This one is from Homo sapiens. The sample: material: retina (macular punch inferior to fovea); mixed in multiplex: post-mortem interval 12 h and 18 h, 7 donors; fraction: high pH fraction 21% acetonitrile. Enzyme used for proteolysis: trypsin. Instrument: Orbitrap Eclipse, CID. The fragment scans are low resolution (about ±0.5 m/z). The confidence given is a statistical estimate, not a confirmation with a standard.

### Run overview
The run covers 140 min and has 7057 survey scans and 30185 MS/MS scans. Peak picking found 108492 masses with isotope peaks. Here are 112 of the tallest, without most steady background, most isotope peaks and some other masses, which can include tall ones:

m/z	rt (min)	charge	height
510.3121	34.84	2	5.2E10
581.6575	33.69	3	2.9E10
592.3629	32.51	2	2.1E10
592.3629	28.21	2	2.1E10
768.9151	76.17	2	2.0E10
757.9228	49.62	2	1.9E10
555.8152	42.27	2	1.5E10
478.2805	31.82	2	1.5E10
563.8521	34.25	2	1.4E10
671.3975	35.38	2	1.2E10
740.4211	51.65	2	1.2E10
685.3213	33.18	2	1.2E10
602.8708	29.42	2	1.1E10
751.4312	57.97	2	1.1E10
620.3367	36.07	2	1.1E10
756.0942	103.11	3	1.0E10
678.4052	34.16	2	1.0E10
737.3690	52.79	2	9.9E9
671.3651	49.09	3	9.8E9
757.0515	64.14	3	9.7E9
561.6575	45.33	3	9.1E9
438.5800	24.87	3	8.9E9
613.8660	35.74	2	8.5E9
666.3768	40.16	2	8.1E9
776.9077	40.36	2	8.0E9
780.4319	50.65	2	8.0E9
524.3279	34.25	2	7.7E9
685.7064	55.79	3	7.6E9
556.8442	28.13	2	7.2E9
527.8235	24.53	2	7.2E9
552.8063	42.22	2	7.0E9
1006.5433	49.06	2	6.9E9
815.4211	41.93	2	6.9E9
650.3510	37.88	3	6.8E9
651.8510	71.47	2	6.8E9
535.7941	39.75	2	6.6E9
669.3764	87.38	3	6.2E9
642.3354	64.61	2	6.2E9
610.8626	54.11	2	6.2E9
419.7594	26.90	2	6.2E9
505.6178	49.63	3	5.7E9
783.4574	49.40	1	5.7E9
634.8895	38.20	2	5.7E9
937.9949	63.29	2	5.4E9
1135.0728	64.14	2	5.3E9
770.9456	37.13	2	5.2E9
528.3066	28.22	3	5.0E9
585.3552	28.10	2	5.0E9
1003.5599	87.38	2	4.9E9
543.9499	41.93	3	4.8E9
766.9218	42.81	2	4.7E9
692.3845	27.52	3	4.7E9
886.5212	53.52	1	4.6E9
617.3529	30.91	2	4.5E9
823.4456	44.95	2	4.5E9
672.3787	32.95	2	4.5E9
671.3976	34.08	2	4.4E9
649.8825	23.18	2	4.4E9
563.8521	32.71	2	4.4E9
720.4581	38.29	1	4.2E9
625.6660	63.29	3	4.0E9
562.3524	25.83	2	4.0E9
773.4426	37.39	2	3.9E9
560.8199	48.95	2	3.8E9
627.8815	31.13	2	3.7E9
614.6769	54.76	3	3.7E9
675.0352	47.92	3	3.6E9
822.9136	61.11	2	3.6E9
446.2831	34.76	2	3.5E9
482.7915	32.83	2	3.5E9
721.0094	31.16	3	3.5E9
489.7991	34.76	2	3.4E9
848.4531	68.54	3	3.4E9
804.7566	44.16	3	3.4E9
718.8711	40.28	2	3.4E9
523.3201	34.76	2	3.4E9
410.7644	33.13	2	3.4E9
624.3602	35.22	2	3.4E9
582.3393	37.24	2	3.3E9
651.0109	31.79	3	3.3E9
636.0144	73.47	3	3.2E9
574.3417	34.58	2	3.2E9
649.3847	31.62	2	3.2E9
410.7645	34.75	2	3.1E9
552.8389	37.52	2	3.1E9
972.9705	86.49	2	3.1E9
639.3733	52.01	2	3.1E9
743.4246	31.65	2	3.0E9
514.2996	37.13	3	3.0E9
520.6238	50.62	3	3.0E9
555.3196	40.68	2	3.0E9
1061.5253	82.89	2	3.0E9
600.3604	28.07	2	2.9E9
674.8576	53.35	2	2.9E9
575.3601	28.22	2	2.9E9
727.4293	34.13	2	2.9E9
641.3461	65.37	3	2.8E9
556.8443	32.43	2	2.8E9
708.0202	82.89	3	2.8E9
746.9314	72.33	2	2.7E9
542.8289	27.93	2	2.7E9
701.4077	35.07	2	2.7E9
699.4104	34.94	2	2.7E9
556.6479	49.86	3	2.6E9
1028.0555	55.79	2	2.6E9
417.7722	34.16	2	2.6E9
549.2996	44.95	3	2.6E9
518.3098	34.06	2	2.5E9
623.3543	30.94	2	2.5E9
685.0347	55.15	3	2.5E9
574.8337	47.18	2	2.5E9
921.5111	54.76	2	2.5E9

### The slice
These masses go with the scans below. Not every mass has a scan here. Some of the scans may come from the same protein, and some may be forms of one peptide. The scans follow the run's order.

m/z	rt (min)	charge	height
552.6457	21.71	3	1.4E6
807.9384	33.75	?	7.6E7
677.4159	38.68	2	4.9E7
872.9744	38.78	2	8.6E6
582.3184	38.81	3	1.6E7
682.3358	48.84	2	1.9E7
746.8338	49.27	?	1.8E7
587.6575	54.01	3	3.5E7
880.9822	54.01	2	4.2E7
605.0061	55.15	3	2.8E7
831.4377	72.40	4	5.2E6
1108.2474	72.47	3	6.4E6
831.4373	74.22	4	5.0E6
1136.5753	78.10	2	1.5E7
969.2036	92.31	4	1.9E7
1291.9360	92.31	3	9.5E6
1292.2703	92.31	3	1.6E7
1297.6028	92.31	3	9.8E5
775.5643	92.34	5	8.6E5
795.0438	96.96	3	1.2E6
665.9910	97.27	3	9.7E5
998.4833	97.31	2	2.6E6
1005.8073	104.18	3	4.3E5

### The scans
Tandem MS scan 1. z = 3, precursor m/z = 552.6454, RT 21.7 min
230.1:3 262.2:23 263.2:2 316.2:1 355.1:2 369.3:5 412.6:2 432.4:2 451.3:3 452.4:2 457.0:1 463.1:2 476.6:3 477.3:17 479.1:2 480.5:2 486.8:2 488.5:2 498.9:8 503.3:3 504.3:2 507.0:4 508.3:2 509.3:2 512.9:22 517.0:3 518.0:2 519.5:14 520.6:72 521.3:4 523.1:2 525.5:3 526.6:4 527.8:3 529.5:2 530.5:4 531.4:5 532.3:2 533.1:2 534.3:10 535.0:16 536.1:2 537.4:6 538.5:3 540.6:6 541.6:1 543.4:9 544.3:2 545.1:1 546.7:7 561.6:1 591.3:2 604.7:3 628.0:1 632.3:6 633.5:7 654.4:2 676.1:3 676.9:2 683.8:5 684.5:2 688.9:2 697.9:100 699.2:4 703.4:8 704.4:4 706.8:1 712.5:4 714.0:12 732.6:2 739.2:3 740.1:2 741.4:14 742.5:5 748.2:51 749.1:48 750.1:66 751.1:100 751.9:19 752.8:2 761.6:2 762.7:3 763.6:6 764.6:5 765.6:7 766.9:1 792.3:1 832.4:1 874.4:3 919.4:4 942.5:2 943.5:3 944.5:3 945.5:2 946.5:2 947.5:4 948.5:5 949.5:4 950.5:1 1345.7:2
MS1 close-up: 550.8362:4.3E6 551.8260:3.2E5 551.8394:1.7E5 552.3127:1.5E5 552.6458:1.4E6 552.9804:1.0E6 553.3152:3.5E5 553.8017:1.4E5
Proposed peptide: [TMTpro]-K[TMTpro]SEAPSGESR - 0.99
Matched peaks:
697.9,b8++
262.2,y2
512.9,b4++
477.3,b3++
535.0,y5
741.4,b9++
703.4,y7
633.5,b7++
632.3,y6
919.4,y9
704.4,y7 isotope
536.1,y5 isotope

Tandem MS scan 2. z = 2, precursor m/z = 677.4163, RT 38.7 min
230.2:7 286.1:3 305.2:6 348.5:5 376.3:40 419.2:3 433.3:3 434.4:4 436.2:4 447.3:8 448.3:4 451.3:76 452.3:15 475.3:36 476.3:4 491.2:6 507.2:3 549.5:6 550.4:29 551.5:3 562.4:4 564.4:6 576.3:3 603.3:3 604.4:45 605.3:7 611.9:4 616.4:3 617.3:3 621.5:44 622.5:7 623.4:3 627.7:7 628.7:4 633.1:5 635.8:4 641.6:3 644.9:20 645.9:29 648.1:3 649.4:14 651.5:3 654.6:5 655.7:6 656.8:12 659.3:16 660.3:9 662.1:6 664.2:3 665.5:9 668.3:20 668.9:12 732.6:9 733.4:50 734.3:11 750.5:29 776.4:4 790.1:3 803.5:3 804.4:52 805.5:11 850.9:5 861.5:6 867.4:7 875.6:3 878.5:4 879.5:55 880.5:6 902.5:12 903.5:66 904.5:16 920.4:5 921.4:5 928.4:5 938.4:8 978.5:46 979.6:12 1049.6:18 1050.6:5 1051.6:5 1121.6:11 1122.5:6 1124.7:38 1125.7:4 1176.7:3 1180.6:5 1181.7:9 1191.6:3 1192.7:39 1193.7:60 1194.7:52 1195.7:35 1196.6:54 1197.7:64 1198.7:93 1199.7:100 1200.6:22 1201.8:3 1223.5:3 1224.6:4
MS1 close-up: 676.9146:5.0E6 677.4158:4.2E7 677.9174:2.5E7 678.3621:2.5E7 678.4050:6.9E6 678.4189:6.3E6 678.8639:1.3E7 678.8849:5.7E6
Proposed peptide: [TMTpro]-AVEEAVK[TMTpro] - 0.99
Matched peaks:
451.3,y1
903.5,b6
879.5,y5
804.4,b5
733.4,b4
978.5,y6
604.4,b3
621.5,y3
376.3,b1
475.3,b2
550.4,y2
750.5,y4
668.3,p-H2O++
904.5,b6 isotope
452.3,y1 isotope
979.6,y6 isotope
805.5,b5 isotope
734.3,b4 isotope
447.3,a2
622.5,y3 isotope
605.3,b3 isotope
861.5,y5-H2O
880.5,y5 isotope
776.4,a5
434.4,y1-NH3
476.3,b2 isotope
875.6,a6
576.3,a3
551.5,y2 isotope

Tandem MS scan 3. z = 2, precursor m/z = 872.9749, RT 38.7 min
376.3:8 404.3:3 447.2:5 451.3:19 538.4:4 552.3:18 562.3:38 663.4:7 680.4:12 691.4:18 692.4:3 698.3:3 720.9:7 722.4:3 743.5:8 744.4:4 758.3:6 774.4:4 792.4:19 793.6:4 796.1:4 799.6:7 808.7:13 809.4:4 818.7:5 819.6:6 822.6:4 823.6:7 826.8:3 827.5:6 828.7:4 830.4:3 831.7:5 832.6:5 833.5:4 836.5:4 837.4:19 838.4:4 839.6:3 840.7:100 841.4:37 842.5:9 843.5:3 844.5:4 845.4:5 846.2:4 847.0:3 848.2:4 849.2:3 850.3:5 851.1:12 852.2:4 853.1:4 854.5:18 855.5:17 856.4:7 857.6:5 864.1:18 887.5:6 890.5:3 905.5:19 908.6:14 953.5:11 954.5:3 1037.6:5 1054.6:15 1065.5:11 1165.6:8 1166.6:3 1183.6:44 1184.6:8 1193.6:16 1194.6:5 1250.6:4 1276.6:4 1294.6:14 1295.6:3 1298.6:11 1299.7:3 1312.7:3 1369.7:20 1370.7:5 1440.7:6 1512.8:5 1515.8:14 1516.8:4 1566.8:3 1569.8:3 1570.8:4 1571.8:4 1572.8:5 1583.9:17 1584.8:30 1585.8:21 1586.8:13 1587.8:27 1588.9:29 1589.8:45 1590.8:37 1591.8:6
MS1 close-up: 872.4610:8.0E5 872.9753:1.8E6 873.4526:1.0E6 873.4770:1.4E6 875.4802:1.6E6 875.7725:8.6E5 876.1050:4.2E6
Proposed peptide: [TMTpro]-AADETLC[Carbamidomethyl]QTK[TMTpro] - 0.99
Matched peaks:
1183.6,y7
562.3,b3
1369.7,y9
905.5,b6
792.4,b5
451.3,y1
864.1,p-H2O++
552.3,y2
691.4,b4
1193.6,b8
1054.6,y6
1294.6,b9
680.4,y3
1298.6,y8
1065.5,b7
953.5,y5
376.3,b1
1184.6,y7 isotope
887.5,b6-H2O
447.2,b2
1370.7,y9 isotope
1194.6,b8 isotope
1276.6,b9-H2O
793.6,b5 isotope
774.4,b5-H2O
954.5,y5 isotope
692.4,b4 isotope
1295.6,b9 isotope
1299.7,y8 isotope

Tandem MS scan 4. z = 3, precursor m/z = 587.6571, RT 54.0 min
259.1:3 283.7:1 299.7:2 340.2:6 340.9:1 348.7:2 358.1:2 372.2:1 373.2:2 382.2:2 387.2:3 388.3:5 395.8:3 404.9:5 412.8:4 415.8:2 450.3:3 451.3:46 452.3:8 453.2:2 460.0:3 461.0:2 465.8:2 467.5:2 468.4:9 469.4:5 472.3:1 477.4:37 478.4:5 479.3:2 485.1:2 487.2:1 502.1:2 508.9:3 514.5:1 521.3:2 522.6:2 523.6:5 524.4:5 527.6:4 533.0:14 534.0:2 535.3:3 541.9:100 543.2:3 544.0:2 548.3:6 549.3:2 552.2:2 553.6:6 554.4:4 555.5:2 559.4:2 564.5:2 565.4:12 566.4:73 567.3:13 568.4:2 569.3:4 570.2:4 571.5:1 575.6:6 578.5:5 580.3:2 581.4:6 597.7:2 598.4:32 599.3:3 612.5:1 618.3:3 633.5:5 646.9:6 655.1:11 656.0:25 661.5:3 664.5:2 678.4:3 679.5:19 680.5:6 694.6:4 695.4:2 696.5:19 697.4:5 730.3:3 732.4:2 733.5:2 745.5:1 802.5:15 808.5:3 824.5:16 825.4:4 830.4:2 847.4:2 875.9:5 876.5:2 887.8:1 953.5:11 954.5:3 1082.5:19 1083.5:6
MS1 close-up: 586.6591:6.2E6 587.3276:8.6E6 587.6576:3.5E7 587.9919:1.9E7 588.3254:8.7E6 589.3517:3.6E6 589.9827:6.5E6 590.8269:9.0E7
Proposed peptide: [TMTpro]-YIDQEELN[Deamidated]K[TMTpro] - 0.99
Matched peaks:
541.9,b6++
566.4,y2
451.3,y1
477.4,b5++
598.4,b7++
656.0,b8++
1082.5,b6
696.5,b3
679.5,y3
824.5,b4
533.0,b6-H2O++
567.3,y2 isotope
953.5,b5
468.4,b1 or b5-H2O++
452.3,y1 isotope
548.3,y2-H2O
581.4,b2
1083.5,b6 isotope
680.5,y3 isotope
404.9,y4++
697.4,b3 isotope
825.4,b4 isotope
954.5,b5 isotope
808.5,y4
678.4,b3-H2O
661.5,y3-H2O
549.3,y2-H2O isotope

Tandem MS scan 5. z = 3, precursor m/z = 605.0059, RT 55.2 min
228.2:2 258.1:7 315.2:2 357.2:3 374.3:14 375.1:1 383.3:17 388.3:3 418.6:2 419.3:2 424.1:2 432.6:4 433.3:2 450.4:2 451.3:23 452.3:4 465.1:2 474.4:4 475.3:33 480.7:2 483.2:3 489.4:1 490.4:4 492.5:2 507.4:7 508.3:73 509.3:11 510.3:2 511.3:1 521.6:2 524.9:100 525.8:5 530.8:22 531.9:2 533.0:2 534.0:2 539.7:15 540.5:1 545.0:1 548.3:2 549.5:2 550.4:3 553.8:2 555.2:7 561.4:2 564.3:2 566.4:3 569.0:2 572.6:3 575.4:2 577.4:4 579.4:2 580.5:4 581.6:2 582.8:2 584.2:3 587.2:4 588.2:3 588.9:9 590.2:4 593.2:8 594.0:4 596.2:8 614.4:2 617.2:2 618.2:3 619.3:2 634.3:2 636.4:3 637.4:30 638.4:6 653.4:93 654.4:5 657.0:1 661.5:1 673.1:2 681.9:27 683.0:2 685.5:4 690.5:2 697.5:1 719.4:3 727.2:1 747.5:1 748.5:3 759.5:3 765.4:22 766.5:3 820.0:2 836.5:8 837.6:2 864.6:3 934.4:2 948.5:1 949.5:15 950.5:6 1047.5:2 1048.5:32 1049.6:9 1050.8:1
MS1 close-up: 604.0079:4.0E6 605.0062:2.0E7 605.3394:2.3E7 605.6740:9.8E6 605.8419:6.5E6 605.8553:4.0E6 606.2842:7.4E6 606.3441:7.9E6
Proposed peptide: [TMTpro]-MAEAELVQEGK[TMTpro] - 0.99
Matched peaks:
524.9,b7++
653.4,b9++
508.3,y2
475.3,b6++
1048.5,b7
637.4,y3
681.9,b10++
451.3,y1
765.4,y4
383.3,y4++
949.5,b6
509.3,y2 isotope
1049.6,b7 isotope
588.9,b8++
836.5,b5
507.4,b2
638.4,y3 isotope
950.5,b6 isotope
452.3,y1 isotope
490.4,y2-H2O
766.5,y4 isotope
864.6,y5
636.4,b3
837.6,b5 isotope

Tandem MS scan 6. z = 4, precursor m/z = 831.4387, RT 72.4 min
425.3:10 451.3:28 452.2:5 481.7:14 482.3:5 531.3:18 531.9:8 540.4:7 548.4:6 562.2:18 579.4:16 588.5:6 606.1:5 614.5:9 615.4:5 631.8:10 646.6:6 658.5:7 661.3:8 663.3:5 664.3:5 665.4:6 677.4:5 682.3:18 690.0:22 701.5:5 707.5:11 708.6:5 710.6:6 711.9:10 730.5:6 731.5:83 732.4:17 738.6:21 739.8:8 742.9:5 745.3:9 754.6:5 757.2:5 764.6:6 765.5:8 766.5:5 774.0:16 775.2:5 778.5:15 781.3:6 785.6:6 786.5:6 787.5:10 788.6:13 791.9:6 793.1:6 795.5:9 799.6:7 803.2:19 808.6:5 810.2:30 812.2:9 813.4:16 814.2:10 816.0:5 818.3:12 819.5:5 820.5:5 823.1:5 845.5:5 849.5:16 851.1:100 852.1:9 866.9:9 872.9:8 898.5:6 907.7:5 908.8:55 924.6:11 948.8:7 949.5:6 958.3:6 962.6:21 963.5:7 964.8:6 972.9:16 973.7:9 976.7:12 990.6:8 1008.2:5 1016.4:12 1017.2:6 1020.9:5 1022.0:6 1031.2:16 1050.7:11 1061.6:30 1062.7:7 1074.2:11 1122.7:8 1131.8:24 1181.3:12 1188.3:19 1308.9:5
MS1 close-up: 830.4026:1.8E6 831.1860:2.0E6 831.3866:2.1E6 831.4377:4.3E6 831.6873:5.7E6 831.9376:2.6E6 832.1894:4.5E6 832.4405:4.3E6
Proposed peptide: [TMTpro]-SN[Deamidated]GTIALVDDSEDPGANVSNIQLQQK[TMTpro] - 0.90
Matched peaks:
851.1,y13++
908.8,y14++
1061.6,y6 or b8
451.3,y1
1131.8,y18++ or b20++
738.6,y10++
962.6,b7
1188.3,b21++
849.5,b6
774.0,y11++
579.4,y2
1031.2,b18++
778.5,b5
1016.4,y16++
1181.3,y19++
924.6,b16++
707.5,y3
1074.2,y17++
812.2,b13++
963.5,b7 isotope
665.4,b4
708.6,y3 isotope
820.5,y4
452.2,y1 isotope

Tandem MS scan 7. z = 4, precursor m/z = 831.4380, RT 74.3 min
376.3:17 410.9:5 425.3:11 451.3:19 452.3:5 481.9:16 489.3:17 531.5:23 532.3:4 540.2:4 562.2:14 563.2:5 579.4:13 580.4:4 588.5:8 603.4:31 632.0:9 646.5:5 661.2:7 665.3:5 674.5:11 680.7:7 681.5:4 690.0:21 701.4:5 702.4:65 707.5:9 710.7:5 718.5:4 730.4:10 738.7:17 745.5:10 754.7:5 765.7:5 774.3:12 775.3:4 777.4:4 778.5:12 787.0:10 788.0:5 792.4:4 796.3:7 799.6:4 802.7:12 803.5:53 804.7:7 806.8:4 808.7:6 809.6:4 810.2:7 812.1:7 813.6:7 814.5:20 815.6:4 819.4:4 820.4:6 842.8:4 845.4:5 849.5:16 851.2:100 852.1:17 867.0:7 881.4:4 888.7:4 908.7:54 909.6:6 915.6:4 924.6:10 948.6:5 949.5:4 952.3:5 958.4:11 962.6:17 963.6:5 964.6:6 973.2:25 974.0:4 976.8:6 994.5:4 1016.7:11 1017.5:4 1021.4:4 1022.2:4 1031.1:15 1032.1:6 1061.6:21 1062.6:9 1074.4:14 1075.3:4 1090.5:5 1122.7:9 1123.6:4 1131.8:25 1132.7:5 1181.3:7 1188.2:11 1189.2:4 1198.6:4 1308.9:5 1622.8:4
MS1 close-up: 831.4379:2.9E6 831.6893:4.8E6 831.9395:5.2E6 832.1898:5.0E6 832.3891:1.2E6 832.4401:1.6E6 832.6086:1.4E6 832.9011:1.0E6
Same precursor as scan 6, but 2 min later. The peaks in common include scan 6's y2, y3, y10++, y11++, y13++, y14++, y16++ and y19++.
Proposed peptide: [TMTpro]-SN[Deamidated]GTIALVDDSEDPGANVSNIQLQQK[TMTpro] - 0.90
Matched peaks:
851.2,y13++
908.7,y14++
1131.8,y18++ or b20++
973.2,y15++
531.5,y6++ or b8++
1061.6,y6 or b8
690.0,b11++
451.3,y1
489.3,b2-H2O
962.6,b7
738.7,y10++
481.9,b7++
849.5,b6
1031.1,b18++
1074.4,y17++ or b19++
579.4,y2
774.3,y11++
778.5,b5
1188.2,b21++
1016.7,y16++
425.3,b6++
924.6,b16++
632.0,y8++
707.5,y3
1122.7,b20-H2O++ or y18-H2O++
588.5,y7++
1181.3,y19++
812.1,b13++
410.9,y4++
948.6,y5
665.3,b4
963.6,b7 isotope
452.3,y1 isotope
1622.8,b13
580.4,y2 isotope
949.5,y5 isotope

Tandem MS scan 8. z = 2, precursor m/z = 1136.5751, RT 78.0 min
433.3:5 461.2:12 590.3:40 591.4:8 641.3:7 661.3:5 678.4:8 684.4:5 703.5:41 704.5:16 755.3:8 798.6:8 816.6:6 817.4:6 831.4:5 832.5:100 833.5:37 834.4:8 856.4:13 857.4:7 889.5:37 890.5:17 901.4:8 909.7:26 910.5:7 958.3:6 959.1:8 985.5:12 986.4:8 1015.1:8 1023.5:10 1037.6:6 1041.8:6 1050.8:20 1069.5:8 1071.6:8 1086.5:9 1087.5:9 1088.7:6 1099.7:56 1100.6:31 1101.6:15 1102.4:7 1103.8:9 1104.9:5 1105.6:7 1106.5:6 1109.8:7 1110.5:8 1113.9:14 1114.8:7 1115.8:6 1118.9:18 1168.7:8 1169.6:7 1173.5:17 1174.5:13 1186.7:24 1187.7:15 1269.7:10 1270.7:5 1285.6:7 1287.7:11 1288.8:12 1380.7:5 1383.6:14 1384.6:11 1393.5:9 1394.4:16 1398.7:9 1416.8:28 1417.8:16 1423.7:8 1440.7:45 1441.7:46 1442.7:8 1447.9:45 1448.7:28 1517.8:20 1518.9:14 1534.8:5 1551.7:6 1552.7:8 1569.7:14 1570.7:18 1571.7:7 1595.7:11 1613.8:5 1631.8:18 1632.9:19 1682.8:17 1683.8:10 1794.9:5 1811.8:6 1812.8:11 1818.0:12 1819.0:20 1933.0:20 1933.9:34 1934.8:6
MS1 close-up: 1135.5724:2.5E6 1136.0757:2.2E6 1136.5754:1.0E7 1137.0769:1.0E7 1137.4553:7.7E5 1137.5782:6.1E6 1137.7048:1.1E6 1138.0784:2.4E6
Proposed peptide: [TMTpro]-GVEIEGPLSTETNWDIAH - 0.99
Matched peaks:
832.5,b5
1099.7,b8
1441.7,y13 isotope
1440.7,y13
703.5,b4
590.3,b3
833.5,b5 isotope
889.5,b6
1100.6,b8 isotope
1416.8,b11
1186.7,b9
1933.0,b15
1517.8,b12
1632.9,b13 isotope
1631.8,b13
890.5,b6 isotope
1682.8,y15
1173.5,y10
1417.8,b11 isotope
704.5,b4 isotope
1187.7,b9 isotope
1569.7,y14
1383.6,y12
1518.9,b12 isotope
1174.5,y10 isotope
856.4,y7
461.2,b2
1818.0,b14
985.5,y8
1287.7,b10
1384.6,y12 isotope
1683.8,y15 isotope
1269.7,b10-H2O
1086.5,y9
1398.7,b11-H2O
986.4,y8 isotope
591.4,b3 isotope
1071.6,a8
1552.7,y14-NH3
1423.7,y13-NH3
755.3,y6
1168.7,b9-H2O
857.4,y7 isotope
641.3,y5
1169.6,b9-H2O isotope
1811.8,y16
1551.7,y14-H2O
1613.8,b13-H2O
1270.7,b10-H2O isotope
1794.9,y16-NH3
433.3,a2

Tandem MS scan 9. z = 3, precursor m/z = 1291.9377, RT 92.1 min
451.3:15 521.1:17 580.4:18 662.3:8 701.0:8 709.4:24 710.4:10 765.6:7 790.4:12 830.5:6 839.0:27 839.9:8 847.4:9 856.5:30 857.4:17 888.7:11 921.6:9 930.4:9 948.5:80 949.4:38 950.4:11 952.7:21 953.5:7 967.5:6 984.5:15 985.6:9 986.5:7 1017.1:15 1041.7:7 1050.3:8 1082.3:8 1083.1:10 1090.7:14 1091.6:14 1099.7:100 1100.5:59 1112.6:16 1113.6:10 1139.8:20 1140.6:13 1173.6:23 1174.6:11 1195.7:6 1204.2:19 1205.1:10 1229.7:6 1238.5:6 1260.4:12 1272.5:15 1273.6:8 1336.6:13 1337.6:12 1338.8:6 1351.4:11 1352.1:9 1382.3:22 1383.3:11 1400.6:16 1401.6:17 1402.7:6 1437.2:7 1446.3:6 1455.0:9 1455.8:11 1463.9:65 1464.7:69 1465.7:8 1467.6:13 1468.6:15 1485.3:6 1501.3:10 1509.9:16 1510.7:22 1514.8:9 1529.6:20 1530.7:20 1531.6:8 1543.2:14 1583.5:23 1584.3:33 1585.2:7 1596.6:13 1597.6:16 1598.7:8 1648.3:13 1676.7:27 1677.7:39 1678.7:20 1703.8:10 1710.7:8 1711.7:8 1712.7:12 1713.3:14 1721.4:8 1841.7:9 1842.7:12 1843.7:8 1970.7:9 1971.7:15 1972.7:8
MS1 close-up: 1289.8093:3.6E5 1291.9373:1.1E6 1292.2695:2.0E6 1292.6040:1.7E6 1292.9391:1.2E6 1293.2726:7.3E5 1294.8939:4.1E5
Proposed peptide: [TMTpro]-ELDQGTPQYMENMEQVFEQC[Carbamidomethyl]QQFEEK[TMTpro] - 0.99
Matched peaks:
1099.7,b16++
948.5,b6
1463.9,y20++
949.4,b6 isotope
856.5,y4
839.0,y10++
1676.7,y10
709.4,y3
1173.6,b8
1583.5,b23++
952.7,y12++
1530.7,y9 isotope
1139.8,y15++
1529.6,y9
1204.2,y16++
580.4,y2
1401.6,y8 isotope
857.4,y4 isotope
1112.6,y6
1509.9,b22++
1400.6,y8
1017.1,y13++
984.5,y5
451.3,y1
1272.5,y7
1090.7,b16-H2O++
1336.6,b9
1596.6,b11
1467.6,b10
1337.6,b9 isotope
790.4,b4
1842.7,b13 isotope
1351.4,y18++
1174.6,b8 isotope
1113.6,y6 isotope
710.4,y3 isotope
1841.7,b13
985.6,y5 isotope
921.6,b13++
930.4,b6-H2O
847.4,b5
662.3,b3
1050.3,b15++
701.0,y8++
1711.7,b12 isotope
1273.6,y7 isotope
1710.7,b12
1082.3,y14++
765.6,y9++
967.5,y5-NH3

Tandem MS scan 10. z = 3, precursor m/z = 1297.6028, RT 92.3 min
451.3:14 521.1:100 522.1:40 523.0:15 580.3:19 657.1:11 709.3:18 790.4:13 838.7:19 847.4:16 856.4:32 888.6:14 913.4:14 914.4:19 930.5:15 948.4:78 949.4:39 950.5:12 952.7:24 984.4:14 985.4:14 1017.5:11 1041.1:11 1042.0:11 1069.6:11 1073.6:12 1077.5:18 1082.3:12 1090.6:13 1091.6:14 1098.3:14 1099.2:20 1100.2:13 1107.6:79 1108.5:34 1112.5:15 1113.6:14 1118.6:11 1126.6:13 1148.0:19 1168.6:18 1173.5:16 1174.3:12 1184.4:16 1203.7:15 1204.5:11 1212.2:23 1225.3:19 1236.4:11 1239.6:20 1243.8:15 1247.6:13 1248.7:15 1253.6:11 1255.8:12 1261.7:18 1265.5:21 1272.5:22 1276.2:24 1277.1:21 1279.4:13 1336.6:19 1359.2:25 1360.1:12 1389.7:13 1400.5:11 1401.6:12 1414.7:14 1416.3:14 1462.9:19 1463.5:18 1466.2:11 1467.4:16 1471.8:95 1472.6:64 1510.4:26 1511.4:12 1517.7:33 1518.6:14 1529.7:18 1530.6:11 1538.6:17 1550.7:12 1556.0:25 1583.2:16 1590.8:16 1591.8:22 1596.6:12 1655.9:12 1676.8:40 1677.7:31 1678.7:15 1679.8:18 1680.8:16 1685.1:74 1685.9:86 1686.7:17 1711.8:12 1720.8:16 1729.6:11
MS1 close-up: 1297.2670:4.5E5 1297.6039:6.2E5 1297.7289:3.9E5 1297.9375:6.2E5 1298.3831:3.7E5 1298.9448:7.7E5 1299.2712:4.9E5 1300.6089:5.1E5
Proposed peptide: [TMTpro]-ELDQGTPQYMENM[Oxidation]EQVFEQC[Carbamidomethyl]QQFEEK[TMTpro] via the M+1 peak - 0.80; alternatively [TMTpro]-ELDQGTPQYM[Oxidation]ENMEQVFEQC[Carbamidomethyl]QQFEEK[TMTpro] via the M+1 peak - 0.15
Matched peaks (top candidate):
1471.8,y20++
1107.6,b16++
948.4,b6
1676.8,y10
949.4,b6 isotope
1517.7,b22++
856.4,y4
1677.7,y10 isotope
1359.2,y18++
1212.2,y16++
1272.5,y7
580.3,y2
1336.6,b9
709.3,y3
1529.7,y9
1173.5,b8
847.4,b5
930.5,b6-H2O
1112.5,y6
451.3,y1
888.6,y11++
984.4,y5
1389.7,b20++
1090.6,y14++
790.4,b4
1401.6,y8 isotope
1655.9,b24++
1596.6,b11
1550.7,y22++
1530.6,y9 isotope
1400.5,y8

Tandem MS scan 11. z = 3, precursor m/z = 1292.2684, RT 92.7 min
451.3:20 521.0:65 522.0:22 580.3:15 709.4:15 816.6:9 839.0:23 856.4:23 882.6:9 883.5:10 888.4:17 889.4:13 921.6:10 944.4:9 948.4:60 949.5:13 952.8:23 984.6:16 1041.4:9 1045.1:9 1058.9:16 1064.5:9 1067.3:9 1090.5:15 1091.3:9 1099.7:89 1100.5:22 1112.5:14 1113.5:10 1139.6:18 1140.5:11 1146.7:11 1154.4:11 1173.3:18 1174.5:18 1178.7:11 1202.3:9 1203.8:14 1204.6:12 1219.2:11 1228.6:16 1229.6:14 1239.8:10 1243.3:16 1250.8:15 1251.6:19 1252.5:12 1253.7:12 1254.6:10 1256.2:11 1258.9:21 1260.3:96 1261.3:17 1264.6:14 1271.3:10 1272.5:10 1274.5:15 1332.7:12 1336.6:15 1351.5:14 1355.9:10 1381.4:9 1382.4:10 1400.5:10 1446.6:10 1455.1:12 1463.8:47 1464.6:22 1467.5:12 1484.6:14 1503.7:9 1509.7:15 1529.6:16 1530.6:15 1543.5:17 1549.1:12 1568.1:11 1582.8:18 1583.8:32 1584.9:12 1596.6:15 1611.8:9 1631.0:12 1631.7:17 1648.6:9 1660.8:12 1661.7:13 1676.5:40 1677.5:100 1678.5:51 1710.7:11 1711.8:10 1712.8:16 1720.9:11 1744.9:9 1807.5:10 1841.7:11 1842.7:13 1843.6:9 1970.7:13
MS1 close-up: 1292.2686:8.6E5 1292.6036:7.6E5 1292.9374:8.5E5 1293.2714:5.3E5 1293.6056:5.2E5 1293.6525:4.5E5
Proposed peptide: [TMTpro]-ELDQGTPQYMENMEQVFEQC[Carbamidomethyl]QQFEEK[TMTpro] via the M+1 peak - 0.80
Matched peaks:
1099.7,b16++
948.4,b6
1463.8,y20++
1676.5,y10
839.0,y10++
856.4,y4
451.3,y1
1173.3,b8 or b17++
1139.6,y15++
888.4,y11++
1228.6,b18-H2O++
1529.6,y9
984.6,y5
1090.5,b16-H2O++
709.4,y3
1530.6,y9 isotope
1509.7,b22++
1596.6,b11
1336.6,b9
580.3,y2
1112.5,y6
1970.7,b14
1842.7,b13 isotope
949.5,b6 isotope
1467.5,b10
1720.9,y25++
1841.7,b13
1710.7,b12
1113.5,y6 isotope
1400.5,y8
921.6,b13++
1711.8,b12 isotope
1381.4,b20++

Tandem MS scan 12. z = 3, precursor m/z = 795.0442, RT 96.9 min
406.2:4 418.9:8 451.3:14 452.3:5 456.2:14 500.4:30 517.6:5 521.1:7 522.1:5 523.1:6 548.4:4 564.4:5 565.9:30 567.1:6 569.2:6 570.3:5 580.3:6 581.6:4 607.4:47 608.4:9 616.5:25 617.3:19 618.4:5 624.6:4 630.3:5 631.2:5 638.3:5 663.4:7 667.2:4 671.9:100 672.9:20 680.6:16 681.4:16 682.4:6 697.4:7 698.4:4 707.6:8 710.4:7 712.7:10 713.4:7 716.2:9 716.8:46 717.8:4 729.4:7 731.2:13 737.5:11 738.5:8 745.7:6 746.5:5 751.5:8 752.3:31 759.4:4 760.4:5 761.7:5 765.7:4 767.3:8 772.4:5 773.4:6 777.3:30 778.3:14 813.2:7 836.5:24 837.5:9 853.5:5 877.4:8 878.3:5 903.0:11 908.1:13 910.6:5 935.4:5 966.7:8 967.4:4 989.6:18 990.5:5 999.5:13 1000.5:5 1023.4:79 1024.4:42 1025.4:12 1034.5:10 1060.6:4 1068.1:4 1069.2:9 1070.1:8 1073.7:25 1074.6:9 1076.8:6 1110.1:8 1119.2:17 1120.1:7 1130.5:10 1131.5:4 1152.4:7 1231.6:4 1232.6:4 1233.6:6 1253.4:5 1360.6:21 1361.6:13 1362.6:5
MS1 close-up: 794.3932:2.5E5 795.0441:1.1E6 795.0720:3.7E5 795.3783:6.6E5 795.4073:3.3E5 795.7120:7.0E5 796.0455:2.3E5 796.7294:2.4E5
Proposed peptide: [TMTpro]-GFEVVYMTEPIDEYC[Carbamidomethyl]VQ - 0.99
Matched peaks:
671.9,b9-H2O++
1023.4,y8
607.4,b8-H2O++
1024.4,y8 isotope
565.9,b7++
500.4,b6++
616.5,b8++
836.5,b5
1360.6,b9
989.6,b14++
1119.2,b16++
1361.6,b9 isotope
999.5,b6
908.1,b13++
737.5,b4
1130.5,b7
837.5,b5 isotope
813.2,y6
1152.4,y9
569.2,y4
1000.5,b6 isotope
638.3,b3
1253.4,y10
1231.6,b8
1131.5,b7 isotope
406.2,y3

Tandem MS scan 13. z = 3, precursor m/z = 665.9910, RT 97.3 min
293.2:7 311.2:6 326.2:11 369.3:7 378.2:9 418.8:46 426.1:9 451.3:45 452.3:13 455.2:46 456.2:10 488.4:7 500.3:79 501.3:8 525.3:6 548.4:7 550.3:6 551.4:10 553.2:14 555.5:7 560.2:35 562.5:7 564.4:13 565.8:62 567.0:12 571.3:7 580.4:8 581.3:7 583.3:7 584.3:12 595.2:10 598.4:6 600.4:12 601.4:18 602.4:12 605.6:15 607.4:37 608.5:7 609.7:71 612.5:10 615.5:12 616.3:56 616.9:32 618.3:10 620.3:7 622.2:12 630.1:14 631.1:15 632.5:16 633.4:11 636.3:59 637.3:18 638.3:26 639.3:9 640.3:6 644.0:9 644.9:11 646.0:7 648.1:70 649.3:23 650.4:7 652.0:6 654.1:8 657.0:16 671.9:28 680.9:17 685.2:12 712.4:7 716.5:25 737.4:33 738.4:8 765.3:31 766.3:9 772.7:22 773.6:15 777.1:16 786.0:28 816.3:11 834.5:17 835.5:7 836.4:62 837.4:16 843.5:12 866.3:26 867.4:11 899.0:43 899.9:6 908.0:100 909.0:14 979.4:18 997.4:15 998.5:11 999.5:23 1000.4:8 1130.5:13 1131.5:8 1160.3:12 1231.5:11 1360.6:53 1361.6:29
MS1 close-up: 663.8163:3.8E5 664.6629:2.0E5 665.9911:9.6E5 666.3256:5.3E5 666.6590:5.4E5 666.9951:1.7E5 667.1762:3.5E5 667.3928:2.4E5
Relative to scan 12, the neutral mass is about 387.16 Da lighter. The peaks in common include scan 12's b5, b6, b7, b7++, b8, b8++, b9 and b13++. Moved by the same mass: that scan's y6 to 426.1 (y3 here), y8 to 636.3 (y5 here), y9 to 765.3 (y6 here), y10 to 866.3 (y7 here).
Proposed peptide: [TMTpro]-GFEVVYMTEPIDEY - 0.99
Matched peaks:
908.0,b13++
565.8,b7++
836.4,b5
636.3,y5
616.3,b8++
1360.6,b9
899.0,b13-H2O++
607.4,b8-H2O++
737.4,b4
765.3,y6
1361.6,b9 isotope
671.9,b9-H2O++
786.0,b11++
866.3,y7
638.3,b3
999.5,b6
637.3,y5 isotope
680.9,b9++
834.5,b12-H2O++
837.4,b5 isotope
777.1,b11-H2O++
997.4,y8
1130.5,b7
843.5,b12++
867.4,y7 isotope
998.5,y8 isotope
1231.5,b8
618.3,y5-H2O
426.1,y3
639.3,b3 isotope
766.3,y6 isotope
1131.5,b7 isotope
1000.4,b6 isotope
738.4,b4 isotope
293.2,y2-H2O
620.3,b3-H2O
311.2,y2

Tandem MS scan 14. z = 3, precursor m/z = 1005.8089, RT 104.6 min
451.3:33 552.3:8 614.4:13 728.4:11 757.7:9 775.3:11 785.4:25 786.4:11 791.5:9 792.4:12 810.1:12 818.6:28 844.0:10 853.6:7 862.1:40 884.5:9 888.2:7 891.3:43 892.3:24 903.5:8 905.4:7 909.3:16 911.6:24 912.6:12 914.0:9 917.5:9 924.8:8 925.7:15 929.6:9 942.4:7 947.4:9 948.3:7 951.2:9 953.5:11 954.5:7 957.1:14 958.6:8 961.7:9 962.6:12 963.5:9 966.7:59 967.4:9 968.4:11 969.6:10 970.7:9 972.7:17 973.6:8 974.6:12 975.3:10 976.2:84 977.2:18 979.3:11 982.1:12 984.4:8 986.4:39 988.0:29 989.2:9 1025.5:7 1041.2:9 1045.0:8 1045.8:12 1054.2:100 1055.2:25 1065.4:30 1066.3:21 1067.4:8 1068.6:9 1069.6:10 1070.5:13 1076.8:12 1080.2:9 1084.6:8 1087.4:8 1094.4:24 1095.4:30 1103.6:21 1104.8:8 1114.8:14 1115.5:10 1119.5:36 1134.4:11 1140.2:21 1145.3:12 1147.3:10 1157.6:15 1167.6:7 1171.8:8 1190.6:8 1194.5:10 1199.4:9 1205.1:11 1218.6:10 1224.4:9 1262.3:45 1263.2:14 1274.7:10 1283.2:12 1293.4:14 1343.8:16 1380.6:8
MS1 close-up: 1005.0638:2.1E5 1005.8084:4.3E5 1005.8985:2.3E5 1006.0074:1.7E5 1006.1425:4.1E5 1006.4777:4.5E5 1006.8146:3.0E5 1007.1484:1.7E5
Proposed peptide: [Acetyl]-SVTYDDSVGVEVSSDSFWEVGNYK[TMTpro] - 0.99
Matched peaks:
1054.2,y16++
976.2,y14++
1262.3,y20++
891.3,b8-H2O
862.1,y12++
451.3,y1
1065.4,b10
785.4,y4
911.6,y13++
892.3,b8-H2O isotope
1103.6,y17++
1066.3,b10 isotope
909.3,b8
1343.8,y21++
614.4,y2
1283.2,b23++
728.4,y3
786.4,y4 isotope
1147.3,y18++
1194.5,b11
884.5,y5
1380.6,b13
1025.5,y15++

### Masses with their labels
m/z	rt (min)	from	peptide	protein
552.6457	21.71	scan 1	[TMTpro]-K[TMTpro]SEAPSGESR	EIF3CL (or a close relative)
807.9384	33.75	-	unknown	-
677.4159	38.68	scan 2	[TMTpro]-AVEEAVK[TMTpro]	CCDC91
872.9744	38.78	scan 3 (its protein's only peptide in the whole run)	[TMTpro]-AADETLC[Carbamidomethyl]QTK[TMTpro]	LIG3 (rests on one peptide)
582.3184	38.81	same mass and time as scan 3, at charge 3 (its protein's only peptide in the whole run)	[TMTpro]-AADETLC[Carbamidomethyl]QTK[TMTpro]	LIG3 (rests on one peptide)
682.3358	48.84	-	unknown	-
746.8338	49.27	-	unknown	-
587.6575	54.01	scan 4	[TMTpro]-YIDQEELN[Deamidated]K[TMTpro]	HSP90AB1 (or a close relative)
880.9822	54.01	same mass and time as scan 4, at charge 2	[TMTpro]-YIDQEELN[Deamidated]K[TMTpro]	HSP90AB1 (or a close relative)
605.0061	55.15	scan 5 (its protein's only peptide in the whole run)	[TMTpro]-MAEAELVQEGK[TMTpro]	CASP14, a contaminant (rests on one peptide)
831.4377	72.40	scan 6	[TMTpro]-SN[Deamidated]GTIALVDDSEDPGANVSNIQLQQK[TMTpro]	CCDC91
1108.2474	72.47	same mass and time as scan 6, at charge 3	[TMTpro]-SN[Deamidated]GTIALVDDSEDPGANVSNIQLQQK[TMTpro]	CCDC91
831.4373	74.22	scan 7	[TMTpro]-SN[Deamidated]GTIALVDDSEDPGANVSNIQLQQK[TMTpro]	CCDC91
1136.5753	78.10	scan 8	[TMTpro]-GVEIEGPLSTETNWDIAH	PSMB4
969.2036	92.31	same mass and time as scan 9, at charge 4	[TMTpro]-ELDQGTPQYMENMEQVFEQC[Carbamidomethyl]QQFEEK[TMTpro]	PACSIN2
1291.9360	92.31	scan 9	[TMTpro]-ELDQGTPQYMENMEQVFEQC[Carbamidomethyl]QQFEEK[TMTpro]	PACSIN2
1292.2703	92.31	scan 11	[TMTpro]-ELDQGTPQYMENMEQVFEQC[Carbamidomethyl]QQFEEK[TMTpro] via the M+1 peak (uncertain)	PACSIN2, if the peptide is right
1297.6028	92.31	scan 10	[TMTpro]-ELDQGTPQYMENM[Oxidation]EQVFEQC[Carbamidomethyl]QQFEEK[TMTpro] via the M+1 peak (site uncertain)	PACSIN2
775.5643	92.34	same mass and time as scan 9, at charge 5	[TMTpro]-ELDQGTPQYMENMEQVFEQC[Carbamidomethyl]QQFEEK[TMTpro]	PACSIN2
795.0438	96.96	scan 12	[TMTpro]-GFEVVYMTEPIDEYC[Carbamidomethyl]VQ	HSP90AB1 (or a close relative)
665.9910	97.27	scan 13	[TMTpro]-GFEVVYMTEPIDEY	HSP90AB1 (or a close relative)
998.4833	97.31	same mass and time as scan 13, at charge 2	[TMTpro]-GFEVVYMTEPIDEY	HSP90AB1 (or a close relative)
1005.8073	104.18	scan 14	[Acetyl]-SVTYDDSVGVEVSSDSFWEVGNYK[TMTpro]	PACSIN2

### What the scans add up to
- Scans 2, 6 and 7: 2 peptides of Coiled-coil domain-containing protein 91 (CCDC91, Q7Z6B0). These scans cover residues 112-137 and 384-390 of its 441 residues.
- Scans 4, 12 and 13: 3 peptides of Heat shock protein HSP 90-beta (HSP90AB1, P08238). These scans cover residues 276-284 and 507-523 of its 724 residues. Each could also come from a close relative.
- Scans 9, 10 and 14: 2 peptides of Protein kinase C and casein kinase substrate in neurons protein 2 (PACSIN2, Q9UNF0). These scans cover residues 2-25 and 214-239 of its 486 residues. Scan 11 may belong here too.